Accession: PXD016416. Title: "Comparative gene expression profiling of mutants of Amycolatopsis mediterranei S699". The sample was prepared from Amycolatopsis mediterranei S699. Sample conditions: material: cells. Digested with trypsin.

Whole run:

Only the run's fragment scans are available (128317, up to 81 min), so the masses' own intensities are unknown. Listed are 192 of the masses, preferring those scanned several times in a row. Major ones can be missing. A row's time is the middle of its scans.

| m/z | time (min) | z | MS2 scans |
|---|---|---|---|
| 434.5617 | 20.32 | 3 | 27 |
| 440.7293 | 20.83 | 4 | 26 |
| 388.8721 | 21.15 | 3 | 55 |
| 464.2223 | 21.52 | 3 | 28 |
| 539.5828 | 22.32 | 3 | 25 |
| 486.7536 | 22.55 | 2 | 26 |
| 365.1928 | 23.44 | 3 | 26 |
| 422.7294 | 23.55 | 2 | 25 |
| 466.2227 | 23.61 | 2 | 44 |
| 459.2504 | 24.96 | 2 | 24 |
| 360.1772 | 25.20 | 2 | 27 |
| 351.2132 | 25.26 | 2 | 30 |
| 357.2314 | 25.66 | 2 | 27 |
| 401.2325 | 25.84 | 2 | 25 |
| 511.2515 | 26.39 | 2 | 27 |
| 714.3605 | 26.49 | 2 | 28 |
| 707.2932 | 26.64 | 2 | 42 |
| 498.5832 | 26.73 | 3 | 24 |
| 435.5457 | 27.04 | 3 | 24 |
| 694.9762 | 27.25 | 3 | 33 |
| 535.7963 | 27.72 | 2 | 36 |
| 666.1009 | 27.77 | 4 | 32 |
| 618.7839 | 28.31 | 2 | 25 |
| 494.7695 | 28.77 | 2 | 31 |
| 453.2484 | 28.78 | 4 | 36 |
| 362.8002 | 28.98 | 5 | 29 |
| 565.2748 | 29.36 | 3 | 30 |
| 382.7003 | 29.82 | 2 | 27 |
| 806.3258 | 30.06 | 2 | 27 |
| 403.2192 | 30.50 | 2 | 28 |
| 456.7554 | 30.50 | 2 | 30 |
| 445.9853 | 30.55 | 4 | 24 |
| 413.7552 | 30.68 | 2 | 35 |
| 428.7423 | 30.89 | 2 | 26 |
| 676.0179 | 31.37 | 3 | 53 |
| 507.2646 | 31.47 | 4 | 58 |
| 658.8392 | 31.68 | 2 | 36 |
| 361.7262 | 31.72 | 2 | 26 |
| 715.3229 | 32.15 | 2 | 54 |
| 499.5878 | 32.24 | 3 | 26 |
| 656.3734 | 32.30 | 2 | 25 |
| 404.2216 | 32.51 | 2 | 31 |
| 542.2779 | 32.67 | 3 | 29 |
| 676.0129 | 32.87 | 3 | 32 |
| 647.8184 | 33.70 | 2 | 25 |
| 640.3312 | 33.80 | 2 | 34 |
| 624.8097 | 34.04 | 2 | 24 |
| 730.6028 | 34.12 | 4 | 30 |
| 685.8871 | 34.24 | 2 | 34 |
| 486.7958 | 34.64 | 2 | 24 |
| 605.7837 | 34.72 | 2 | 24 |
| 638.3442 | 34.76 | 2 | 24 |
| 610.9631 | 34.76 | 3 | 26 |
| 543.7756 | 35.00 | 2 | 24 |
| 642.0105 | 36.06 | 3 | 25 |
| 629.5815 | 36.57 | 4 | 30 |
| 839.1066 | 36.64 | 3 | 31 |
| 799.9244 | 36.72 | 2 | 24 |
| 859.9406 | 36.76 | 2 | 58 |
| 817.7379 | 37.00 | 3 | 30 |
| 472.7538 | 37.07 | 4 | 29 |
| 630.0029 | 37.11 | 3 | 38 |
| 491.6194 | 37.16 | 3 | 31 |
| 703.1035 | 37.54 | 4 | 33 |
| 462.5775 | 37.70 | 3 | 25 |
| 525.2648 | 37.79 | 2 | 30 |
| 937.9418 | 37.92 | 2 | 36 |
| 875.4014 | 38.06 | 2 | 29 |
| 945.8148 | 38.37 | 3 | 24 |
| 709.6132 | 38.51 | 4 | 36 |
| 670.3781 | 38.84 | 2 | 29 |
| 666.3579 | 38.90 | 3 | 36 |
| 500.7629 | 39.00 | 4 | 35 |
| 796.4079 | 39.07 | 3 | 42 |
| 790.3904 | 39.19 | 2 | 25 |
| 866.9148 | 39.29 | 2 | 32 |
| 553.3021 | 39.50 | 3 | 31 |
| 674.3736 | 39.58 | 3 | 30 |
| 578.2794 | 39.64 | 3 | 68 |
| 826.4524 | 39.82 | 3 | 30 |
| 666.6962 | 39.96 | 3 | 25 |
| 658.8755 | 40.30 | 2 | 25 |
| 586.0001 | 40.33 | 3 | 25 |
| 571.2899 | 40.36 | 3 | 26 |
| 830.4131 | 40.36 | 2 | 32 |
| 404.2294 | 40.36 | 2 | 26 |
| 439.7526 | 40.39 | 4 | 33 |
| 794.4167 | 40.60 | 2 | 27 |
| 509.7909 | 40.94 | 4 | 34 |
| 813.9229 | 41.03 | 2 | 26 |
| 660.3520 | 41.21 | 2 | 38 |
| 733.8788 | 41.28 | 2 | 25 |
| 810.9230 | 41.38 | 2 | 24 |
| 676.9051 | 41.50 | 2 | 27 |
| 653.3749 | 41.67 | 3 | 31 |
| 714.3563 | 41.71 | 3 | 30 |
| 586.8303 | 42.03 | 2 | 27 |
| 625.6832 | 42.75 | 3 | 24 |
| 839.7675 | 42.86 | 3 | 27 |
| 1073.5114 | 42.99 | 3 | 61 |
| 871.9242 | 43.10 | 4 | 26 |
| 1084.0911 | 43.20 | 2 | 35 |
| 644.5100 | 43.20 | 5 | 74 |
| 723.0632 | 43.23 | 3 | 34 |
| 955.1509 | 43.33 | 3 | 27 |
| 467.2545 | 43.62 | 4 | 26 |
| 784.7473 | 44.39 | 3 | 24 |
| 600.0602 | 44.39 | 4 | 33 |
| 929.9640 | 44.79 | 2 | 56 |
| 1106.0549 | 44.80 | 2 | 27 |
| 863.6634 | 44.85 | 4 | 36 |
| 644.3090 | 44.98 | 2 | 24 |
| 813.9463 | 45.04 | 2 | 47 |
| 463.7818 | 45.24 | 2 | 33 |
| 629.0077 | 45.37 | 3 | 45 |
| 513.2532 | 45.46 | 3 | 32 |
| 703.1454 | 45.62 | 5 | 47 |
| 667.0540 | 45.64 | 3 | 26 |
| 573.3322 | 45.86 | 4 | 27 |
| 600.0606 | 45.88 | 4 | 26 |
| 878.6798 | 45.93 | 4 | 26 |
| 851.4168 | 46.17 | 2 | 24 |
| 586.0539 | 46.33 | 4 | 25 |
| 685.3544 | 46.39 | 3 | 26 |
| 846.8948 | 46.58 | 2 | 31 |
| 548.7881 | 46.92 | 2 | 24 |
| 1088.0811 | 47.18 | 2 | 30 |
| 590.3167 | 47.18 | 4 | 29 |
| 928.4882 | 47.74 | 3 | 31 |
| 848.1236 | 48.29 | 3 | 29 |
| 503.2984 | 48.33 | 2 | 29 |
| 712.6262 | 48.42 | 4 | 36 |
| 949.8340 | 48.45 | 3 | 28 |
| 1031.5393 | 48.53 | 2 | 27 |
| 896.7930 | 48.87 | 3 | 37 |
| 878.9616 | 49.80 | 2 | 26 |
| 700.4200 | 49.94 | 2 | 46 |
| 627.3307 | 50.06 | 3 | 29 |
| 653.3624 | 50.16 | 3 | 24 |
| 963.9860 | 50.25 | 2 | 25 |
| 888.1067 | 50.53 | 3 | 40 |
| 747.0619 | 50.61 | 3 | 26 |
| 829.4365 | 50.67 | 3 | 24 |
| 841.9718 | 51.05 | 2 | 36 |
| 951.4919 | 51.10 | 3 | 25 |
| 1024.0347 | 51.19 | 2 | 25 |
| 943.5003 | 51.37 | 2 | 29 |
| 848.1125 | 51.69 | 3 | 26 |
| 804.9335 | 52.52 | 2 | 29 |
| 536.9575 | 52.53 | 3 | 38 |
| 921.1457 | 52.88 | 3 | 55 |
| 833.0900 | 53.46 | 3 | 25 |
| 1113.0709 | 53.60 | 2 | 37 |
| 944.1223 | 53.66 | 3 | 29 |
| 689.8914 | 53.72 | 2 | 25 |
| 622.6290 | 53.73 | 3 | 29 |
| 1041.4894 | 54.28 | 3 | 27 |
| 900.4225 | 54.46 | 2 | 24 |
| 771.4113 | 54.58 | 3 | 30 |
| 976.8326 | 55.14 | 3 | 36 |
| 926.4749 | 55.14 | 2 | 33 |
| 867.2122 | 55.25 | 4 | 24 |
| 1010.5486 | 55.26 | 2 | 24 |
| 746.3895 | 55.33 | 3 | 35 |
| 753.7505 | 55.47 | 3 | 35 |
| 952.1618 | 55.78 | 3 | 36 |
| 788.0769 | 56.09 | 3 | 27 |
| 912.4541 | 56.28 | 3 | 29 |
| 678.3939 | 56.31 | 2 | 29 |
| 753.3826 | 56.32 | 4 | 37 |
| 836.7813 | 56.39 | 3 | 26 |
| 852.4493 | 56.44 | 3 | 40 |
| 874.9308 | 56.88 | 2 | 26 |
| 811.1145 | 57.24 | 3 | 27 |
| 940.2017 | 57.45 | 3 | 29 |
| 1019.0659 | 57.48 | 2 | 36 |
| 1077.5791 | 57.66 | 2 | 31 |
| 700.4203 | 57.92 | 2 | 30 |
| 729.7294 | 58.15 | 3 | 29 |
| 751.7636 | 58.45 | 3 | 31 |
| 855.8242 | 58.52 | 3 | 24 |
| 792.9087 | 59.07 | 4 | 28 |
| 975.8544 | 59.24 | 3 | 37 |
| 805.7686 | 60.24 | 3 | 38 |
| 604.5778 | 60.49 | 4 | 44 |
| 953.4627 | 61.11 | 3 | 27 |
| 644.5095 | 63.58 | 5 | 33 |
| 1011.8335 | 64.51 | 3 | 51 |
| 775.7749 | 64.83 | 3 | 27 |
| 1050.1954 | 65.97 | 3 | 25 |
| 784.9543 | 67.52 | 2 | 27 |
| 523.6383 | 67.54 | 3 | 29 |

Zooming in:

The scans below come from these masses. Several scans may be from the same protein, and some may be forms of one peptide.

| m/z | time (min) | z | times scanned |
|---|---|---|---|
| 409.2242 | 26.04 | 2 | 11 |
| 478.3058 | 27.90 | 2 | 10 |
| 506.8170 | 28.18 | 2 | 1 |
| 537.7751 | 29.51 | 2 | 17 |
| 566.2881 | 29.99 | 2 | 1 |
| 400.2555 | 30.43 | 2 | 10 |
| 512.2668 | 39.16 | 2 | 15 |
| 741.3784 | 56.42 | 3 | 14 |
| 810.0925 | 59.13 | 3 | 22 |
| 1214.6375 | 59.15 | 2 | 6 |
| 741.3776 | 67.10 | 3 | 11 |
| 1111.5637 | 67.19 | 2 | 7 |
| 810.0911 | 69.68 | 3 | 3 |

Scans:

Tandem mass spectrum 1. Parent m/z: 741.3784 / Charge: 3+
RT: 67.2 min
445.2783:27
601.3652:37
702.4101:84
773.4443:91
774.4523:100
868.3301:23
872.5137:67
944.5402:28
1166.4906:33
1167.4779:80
Ions assigned:
773.4443	y8
702.4101	y7
872.5137	y9
601.3652	y6
1166.4906	b11
445.2783	y4
Candidates:
1) SGETEDTFIADLAVATGVGQIK 0.90

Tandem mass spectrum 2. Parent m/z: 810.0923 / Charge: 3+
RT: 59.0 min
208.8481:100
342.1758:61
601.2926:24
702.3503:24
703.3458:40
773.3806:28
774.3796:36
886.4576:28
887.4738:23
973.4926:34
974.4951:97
Ions assigned:
342.1758	b3
973.4926	y9
773.3806	y7
886.4576	y8
702.3503	y6
601.2926	y5
Candidates:
1) VNQIGTLSETLDAISLATSFGYK 0.90

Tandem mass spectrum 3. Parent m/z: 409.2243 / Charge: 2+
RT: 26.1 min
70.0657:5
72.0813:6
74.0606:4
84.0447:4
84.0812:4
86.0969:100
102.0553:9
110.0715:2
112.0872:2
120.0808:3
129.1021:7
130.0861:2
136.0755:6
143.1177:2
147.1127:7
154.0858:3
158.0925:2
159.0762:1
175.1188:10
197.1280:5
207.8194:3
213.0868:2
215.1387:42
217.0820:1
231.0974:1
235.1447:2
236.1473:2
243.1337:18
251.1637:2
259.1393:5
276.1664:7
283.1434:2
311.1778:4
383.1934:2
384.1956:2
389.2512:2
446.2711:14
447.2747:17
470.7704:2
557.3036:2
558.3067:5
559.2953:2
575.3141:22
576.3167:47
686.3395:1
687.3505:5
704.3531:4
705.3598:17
Ions assigned:
86.0969	immonium L/I
215.1387	a2
575.3141	y5
243.1337	b2
446.2711	y4
175.1188	y1
102.0553	immonium E
276.1664	y2
259.1393	y2-NH3
74.0606	immonium T
84.0447	immonium E-H2O
704.3531	y6
557.3036	y5-H2O
389.2512	y3
158.0925	y1-NH3
112.0872	immonium R-NH3
686.3395	y6-H2O
Candidates:
1) LEEGITR 0.99

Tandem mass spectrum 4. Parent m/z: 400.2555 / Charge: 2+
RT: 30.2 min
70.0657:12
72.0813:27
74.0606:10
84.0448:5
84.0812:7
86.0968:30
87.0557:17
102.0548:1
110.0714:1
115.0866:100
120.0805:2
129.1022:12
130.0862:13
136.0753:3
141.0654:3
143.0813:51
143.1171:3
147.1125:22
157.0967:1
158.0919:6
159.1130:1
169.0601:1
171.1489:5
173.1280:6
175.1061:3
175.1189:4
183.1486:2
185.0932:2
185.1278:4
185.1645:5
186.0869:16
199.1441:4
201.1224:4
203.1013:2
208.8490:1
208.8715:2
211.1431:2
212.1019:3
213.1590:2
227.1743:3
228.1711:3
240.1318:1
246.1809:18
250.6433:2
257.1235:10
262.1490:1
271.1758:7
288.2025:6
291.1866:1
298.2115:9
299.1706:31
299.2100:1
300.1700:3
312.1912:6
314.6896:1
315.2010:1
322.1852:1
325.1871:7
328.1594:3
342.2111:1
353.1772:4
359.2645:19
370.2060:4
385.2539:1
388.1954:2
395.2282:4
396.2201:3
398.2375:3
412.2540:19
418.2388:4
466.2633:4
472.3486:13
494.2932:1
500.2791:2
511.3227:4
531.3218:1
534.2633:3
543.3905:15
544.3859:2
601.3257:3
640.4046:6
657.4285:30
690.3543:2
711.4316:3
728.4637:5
Ions assigned:
115.0866	a2
143.0813	b2
299.1706	int. NAL
86.0968	immonium L/I
657.4285	y6
72.0813	immonium V
147.1125	y1
412.2540	int. NALL
359.2645	y3
246.1809	y2
87.0557	immonium N
186.0869	int. AN
543.3905	y5
472.3486	y4
130.0862	y1-NH3
129.1022	y1-H2O
257.1235	b3
298.2115	int. ALL
84.0812	immonium K-NH3
158.0919	int. AN-CO
640.4046	y6-NH3
185.1645	int. LV-CO
728.4637	y7
370.2060	int. ANAL
185.1278	int. AL
227.1743	int. LL
328.1594	b4
711.4316	y7-NH3
228.1711	y2-H2O
213.1590	int. LV
Candidates:
1) AANALLVK 0.99

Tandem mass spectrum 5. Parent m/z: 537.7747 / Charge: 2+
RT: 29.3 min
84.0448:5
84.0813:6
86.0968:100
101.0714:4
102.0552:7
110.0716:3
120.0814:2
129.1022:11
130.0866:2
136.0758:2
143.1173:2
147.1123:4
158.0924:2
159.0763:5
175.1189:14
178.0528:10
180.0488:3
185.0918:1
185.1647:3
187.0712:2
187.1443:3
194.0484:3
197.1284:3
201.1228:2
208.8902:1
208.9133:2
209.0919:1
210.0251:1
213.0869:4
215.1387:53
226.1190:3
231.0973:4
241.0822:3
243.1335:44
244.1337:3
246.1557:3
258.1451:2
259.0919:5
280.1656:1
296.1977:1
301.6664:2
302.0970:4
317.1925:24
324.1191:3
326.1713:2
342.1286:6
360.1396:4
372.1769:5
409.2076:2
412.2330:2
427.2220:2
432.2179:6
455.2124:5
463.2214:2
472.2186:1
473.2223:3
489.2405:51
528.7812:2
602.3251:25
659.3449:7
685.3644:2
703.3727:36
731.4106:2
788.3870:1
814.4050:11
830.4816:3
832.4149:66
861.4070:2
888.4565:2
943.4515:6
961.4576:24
Ions assigned:
86.0968	immonium L/I
832.4149	y8
215.1387	a2
489.2405	y5
243.1335	b2
703.3727	y7
602.3251	y6
961.4576	y9
317.1925	y3
175.1189	y1
814.4050	y8-H2O
102.0552	immonium E
943.4515	y9-H2O
432.2179	y4
342.1286	int. EET-H2O
84.0448	immonium E-H2O
372.1769	b3
159.0763	int. DA-CO
455.2124	b4-H2O
259.0919	int. EE
360.1396	int. EET
213.0869	int. ET-H2O
231.0973	int. ET
473.2223	b4
246.1557	y2
241.0822	int. EE-H2O
187.0712	int. DA
685.3644	y7-H2O
301.6664	y6++
158.0924	y1-NH3
472.2186	y5-NH3
Candidates:
1) IEETLGDAAR 0.99

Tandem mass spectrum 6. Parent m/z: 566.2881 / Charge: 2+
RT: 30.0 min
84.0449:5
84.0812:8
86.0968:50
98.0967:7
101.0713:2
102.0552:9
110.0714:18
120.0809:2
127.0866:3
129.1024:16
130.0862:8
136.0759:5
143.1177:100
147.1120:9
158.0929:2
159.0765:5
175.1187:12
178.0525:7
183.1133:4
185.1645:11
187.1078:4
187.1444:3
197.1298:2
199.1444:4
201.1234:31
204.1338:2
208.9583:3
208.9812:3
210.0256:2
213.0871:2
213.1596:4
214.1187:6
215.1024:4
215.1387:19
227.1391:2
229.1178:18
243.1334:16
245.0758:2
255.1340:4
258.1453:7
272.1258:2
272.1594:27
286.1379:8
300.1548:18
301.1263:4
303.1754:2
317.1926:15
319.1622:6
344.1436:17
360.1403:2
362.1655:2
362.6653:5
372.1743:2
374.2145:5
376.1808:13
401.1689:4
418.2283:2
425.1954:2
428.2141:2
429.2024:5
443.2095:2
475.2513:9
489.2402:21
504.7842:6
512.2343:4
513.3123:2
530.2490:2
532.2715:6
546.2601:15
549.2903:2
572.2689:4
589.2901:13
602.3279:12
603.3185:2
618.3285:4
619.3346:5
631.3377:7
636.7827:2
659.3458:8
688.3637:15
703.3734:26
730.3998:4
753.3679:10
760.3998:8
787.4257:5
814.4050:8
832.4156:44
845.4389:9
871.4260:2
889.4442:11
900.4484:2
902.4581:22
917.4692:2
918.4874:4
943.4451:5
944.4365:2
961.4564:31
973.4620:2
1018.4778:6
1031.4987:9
Against scan 5, this peptide measures about 57.03 Da heavier. Recurring here: that scan's y1, y3, y5, y6, y7, y8 and y9. Shifted by that mass: scan 5's b2 to 300.1548, b3 to 429.2024, b4 to 530.2490.
Ions assigned:
143.1177	a1
86.0968	immonium L/I
832.4156	y8
961.4564	y9
272.1594	a2
703.3734	y7
489.2402	y5
215.1387	int. TL
300.1548	b2
317.1926	y3
175.1187	y1
602.3279	y6
102.0552	immonium E
814.4050	y8-H2O
286.1379	int. LGD
943.4451	y9-H2O
429.2024	b3
84.0449	immonium E-H2O
512.2343	b4-H2O
187.1444	int. TL-CO
360.1403	int. EET
158.0929	y1-NH3
530.2490	b4
944.4365	y9-NH3
197.1298	int. TL-H2O
Candidates:
1) [+57.0215]-IEETLGDAAR 0.70

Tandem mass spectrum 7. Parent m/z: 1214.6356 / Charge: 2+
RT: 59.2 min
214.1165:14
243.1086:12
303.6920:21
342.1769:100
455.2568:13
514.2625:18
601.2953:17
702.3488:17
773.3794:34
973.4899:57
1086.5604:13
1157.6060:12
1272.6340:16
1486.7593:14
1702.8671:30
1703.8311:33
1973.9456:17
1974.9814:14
Same neutral mass as scan 2, at another charge and at about the same time. Recurring here: scan 2's b3, y5, y6, y7 and y9.
Ions assigned:
342.1769	b3
973.4899	y9
773.3794	y7
1702.8671	y16
514.2625	y4
601.2953	y5
702.3488	y6
1272.6340	y12
1486.7593	y14
214.1165	b2
455.2568	b4
1086.5604	y10
243.1086	int. NQ
1157.6060	y11
Candidates:
1) VNQIGTLSETLDAISLATSFGYK 0.99

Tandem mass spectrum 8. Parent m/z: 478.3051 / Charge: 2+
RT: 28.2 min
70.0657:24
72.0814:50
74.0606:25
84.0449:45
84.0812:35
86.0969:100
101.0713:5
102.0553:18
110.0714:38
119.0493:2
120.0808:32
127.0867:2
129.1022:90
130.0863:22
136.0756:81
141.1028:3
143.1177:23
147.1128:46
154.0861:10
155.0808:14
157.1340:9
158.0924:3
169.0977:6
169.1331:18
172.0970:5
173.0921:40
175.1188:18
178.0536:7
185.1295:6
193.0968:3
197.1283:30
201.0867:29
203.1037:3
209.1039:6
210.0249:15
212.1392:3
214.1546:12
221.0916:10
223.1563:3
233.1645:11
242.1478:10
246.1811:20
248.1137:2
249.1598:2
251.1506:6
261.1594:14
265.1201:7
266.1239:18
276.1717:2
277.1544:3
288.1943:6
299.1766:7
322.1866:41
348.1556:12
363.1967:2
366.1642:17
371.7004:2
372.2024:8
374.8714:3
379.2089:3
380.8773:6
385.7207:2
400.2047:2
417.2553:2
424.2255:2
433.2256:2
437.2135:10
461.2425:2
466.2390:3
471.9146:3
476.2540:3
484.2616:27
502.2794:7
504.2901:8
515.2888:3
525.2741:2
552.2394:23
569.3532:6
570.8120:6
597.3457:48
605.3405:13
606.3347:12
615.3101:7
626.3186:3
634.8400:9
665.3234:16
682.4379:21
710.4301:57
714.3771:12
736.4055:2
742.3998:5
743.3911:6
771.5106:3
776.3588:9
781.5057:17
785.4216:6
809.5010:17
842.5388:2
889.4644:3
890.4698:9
Relative to scan 4, the neutral mass is about 156.10 Da heavier. Recurring here: that scan's y1 and y2. Moved by the same mass: scan 4's b4 to 484.2616 (b5 here).
Ions assigned:
86.0969	immonium L/I
129.1022	y1-H2O
710.4301	b7
72.0814	immonium V
597.3457	b6
147.1128	y1
84.0812	immonium K-NH3
484.2616	b5
130.0863	y1-NH3
682.4379	a7
246.1811	y2
809.5010	b8
781.5057	a8
569.3532	a6
Candidates:
1) RAANALLVK 0.98

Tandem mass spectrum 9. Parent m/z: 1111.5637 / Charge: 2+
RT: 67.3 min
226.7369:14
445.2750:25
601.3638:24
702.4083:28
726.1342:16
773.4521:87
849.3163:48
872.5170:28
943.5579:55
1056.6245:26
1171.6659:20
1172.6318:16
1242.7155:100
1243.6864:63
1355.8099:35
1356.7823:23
The same neutral mass as scan 1, at another charge and at about the same time. Recurring here: scan 1's y4, y6, y7, y8 and y9.
Ions assigned:
1242.7155	y13
773.4521	y8
943.5579	y10
849.3163	b8-H2O
1355.8099	y14
872.5170	y9
702.4083	y7
1056.6245	y11
445.2750	y4
601.3638	y6
1171.6659	y12
Candidates:
1) SGETEDTFIADLAVATGVGQIK 0.90

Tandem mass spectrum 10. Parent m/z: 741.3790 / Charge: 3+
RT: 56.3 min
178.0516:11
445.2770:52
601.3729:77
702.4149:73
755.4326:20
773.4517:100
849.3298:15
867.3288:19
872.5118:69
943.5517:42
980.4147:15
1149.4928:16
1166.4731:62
The same precursor as scan 1, but 11 min earlier. Recurring here: scan 1's b11, y4, y6, y7, y8 and y9.
Ions assigned:
773.4517	y8
601.3729	y6
702.4149	y7
872.5118	y9
1166.4731	b11
445.2770	y4
943.5517	y10
755.4326	y8-H2O
867.3288	b8
980.4147	b9
849.3298	b8-H2O
Candidates:
1) SGETEDTFIADLAVATGVGQIK 0.90

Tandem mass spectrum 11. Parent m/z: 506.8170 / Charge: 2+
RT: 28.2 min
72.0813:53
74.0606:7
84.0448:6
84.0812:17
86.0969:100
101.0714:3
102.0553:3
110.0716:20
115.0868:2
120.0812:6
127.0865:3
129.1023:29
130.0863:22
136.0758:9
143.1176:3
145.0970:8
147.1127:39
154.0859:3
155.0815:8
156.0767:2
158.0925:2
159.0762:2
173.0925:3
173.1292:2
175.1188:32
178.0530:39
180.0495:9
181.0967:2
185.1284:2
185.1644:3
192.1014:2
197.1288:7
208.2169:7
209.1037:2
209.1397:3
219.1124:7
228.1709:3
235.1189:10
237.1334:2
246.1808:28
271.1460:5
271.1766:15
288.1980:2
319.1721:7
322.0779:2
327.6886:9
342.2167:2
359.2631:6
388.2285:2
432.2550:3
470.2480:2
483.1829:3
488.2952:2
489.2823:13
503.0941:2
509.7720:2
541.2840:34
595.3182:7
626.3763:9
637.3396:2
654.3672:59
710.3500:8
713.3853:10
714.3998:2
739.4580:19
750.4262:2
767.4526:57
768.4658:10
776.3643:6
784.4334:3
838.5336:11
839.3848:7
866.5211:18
Ions assigned: no ion series assigned
Candidates: no peptide assigned

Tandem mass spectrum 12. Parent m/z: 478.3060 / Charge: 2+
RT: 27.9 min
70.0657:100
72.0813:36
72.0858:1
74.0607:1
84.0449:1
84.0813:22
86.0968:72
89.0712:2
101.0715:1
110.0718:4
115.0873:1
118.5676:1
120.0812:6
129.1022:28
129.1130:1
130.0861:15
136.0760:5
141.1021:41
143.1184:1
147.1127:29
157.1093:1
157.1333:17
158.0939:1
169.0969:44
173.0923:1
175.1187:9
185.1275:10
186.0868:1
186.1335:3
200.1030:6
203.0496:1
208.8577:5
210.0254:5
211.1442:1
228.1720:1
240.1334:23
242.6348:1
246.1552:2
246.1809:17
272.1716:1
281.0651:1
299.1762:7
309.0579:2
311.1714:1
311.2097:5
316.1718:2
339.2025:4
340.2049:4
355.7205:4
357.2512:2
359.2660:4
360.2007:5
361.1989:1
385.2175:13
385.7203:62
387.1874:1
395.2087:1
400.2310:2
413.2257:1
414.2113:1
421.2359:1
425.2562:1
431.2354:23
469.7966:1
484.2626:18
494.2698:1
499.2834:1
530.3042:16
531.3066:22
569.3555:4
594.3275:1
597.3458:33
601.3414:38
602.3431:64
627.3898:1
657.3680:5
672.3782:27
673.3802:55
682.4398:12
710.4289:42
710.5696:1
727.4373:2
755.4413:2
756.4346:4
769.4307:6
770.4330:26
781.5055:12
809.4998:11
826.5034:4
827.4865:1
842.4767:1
The same precursor as scan 8 and at about the same time. Shared peaks include that scan's b5, b6, b7, b8, y1 and y2.
Ions assigned:
86.0968	immonium L/I
710.4289	b7
72.0813	immonium V
597.3458	b6
147.1127	y1
129.1022	y1-H2O
84.0813	immonium K-NH3
484.2626	b5
246.1809	y2
130.0861	y1-NH3
682.4398	a7
781.5055	a8
809.4998	b8
299.1762	b6++
355.7205	b7++
569.3555	a6
359.2660	y3
129.1130	a1
242.6348	b5++
228.1720	y2-H2O
469.7966	p-NH3++
413.2257	b4
Candidates:
1) RAANALLVK 0.95
Another precursor seems to contribute: LAPAAVANAR, charge 2, m/z 477.28; its peaks: y1 175.1187, b2 185.1275, y2 246.1552, y3 360.2007, y4 431.2354, y5 530.3042, y6 601.3414, y7 672.3782, y8 769.4307

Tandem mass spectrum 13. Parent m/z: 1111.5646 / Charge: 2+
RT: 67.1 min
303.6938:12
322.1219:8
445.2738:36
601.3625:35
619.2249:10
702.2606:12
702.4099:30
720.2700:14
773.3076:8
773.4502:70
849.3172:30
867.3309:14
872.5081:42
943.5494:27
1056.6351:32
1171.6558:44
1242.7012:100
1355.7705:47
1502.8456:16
The same neutral mass as scan 10, in a different charge state, but 11 min later. The peaks in common include that scan's b8, y4, y6, y7, y8, y9 and y10.
Ions assigned:
1242.7012	y13
773.4502	y8
1355.7705	y14
1171.6558	y12
872.5081	y9
445.2738	y4
601.3625	y6
1056.6351	y11
702.4099	y7
849.3172	b8-H2O
943.5494	y10
1502.8456	y15
867.3309	b8
720.2700	b7
702.2606	b7-H2O
619.2249	b6
Candidates:
1) SGETEDTFIADLAVATGVGQIK 0.99

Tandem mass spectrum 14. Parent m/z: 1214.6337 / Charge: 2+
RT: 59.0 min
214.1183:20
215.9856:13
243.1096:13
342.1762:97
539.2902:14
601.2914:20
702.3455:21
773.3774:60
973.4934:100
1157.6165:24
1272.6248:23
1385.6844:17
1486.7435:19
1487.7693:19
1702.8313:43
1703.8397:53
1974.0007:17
Same neutral mass as scan 2, in a different charge state and at about the same time. The peaks in common include that scan's b3, y5, y6, y7 and y9.
Ions assigned:
973.4934	y9
342.1762	b3
773.3774	y7
1703.8397	y16 M+1
1702.8313	y16
1157.6165	y11
1272.6248	y12
702.3455	y6
601.2914	y5
214.1183	b2
1974.0007	y19
243.1096	int. NQ
Candidates:
1) VNQIGTLSETLDAISLATSFGYK 0.90

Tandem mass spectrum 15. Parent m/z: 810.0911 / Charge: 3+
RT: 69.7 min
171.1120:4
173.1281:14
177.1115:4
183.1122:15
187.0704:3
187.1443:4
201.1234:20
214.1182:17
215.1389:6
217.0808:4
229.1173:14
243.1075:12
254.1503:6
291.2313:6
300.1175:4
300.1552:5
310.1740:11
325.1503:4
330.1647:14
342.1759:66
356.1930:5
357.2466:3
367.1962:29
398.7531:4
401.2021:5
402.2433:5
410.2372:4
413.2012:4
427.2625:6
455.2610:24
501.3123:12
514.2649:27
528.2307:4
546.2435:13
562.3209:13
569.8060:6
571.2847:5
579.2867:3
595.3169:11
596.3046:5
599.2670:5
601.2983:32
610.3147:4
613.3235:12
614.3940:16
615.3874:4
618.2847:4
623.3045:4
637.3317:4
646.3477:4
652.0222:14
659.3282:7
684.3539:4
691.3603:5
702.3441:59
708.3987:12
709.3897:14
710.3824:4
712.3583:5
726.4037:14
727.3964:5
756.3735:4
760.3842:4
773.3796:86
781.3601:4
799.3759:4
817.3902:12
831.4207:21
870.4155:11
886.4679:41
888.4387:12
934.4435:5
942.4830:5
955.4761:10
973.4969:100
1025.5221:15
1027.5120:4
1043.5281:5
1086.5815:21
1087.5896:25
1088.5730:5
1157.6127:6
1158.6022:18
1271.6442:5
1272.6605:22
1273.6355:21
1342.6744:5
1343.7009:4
Same neutral mass as scan 14, at another charge, but 11 min later. The peaks in common include that scan's b2, b3, y5, y6, y7, y9 and y11.
Ions assigned:
973.4969	y9
773.3796	y7
342.1759	b3
702.3441	y6
886.4679	y8
601.2983	y5
367.1962	y3
514.2649	y4
1087.5896	y10 M+1
455.2610	b4
1272.6605	y12
1086.5815	y10
201.1234	int. LS
214.1182	b2
183.1122	int. LS-H2O
1025.5221	b10-H2O
173.1281	int. LS-CO
229.1173	int. LD
709.3897	b7-NH3
726.4037	b7
330.1647	int. LSE
708.3987	b7-H2O
243.1075	int. NQ
613.3235	b6
310.1740	y2
595.3169	b6-H2O
955.4761	y9-H2O
1157.6127	y11
427.2625	a4
215.1389	int. TL
1043.5281	b10
356.1930	int. NQI
596.3046	b6-NH3
300.1552	int. LDA
401.2021	int. TLDA
1342.6744	b13
942.4830	b9
1271.6442	b12
684.3539	y13-H2O++
187.1443	int. TL-CO
325.1503	b3-NH3
171.1120	int. IG
217.0808	int. SE
187.0704	int. DA
Candidates:
1) VNQIGTLSETLDAISLATSFGYK 0.99

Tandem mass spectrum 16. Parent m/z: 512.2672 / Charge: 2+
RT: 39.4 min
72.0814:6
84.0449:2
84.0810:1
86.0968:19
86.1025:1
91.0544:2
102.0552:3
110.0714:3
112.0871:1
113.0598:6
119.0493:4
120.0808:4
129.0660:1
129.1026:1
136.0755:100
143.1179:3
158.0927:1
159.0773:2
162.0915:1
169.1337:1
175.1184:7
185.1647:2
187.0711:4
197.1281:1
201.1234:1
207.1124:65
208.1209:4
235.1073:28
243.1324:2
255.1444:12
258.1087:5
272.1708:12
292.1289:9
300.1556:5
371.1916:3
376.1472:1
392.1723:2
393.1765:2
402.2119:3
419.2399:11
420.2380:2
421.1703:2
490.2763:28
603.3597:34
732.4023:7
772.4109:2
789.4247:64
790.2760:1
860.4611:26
Ions assigned:
136.0755	immonium Y
207.1124	a2
789.4247	y7
603.3597	y5
490.2763	y4
235.1073	b2
860.4611	y8
86.0968	immonium L/I
272.1708	y2
255.1444	y2-NH3
419.2399	y3
292.1289	b3
732.4023	y6
175.1184	y1
300.1556	int. GEL
258.1087	int. AGE
120.0808	immonium F
187.0711	int. GE
371.1916	int. AGEL
402.2119	y3-NH3
102.0552	immonium E
393.1765	a4
159.0773	int. GE-CO
84.0449	immonium E-H2O
243.1324	int. EL
421.1703	b4
129.0660	int. AG
158.0927	y1-NH3
112.0871	immonium R-NH3
Candidates:
1) YAGELAFPR 0.99

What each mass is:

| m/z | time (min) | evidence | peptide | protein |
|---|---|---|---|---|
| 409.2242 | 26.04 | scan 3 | LEEGITR | eno |
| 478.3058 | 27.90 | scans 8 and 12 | RAANALLVK | eno |
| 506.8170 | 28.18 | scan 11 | unlabelled | - |
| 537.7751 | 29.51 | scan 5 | IEETLGDAAR | eno |
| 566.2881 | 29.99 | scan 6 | [+57.0215]-IEETLGDAAR (uncertain) | eno, if the peptide is right |
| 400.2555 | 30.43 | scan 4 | AANALLVK | eno |
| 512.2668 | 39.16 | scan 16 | YAGELAFPR | eno |
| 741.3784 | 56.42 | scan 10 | SGETEDTFIADLAVATGVGQIK | eno |
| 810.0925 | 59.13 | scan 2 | VNQIGTLSETLDAISLATSFGYK | eno |
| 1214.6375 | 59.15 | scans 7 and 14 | VNQIGTLSETLDAISLATSFGYK | eno |
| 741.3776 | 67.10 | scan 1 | SGETEDTFIADLAVATGVGQIK | eno |
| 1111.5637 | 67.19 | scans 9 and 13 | SGETEDTFIADLAVATGVGQIK | eno |
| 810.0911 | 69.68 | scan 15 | VNQIGTLSETLDAISLATSFGYK | eno |

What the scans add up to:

- Scans 1, 2, 3, 4, 5, 7, 8, 9, 10, 12, 13, 14, 15 and 16: 7 peptides of Enolase (eno, A0A9R0UDF2). These scans cover residues 320-358, 365-386 and 405-423 of its 428 residues. Scan 6 may belong here too.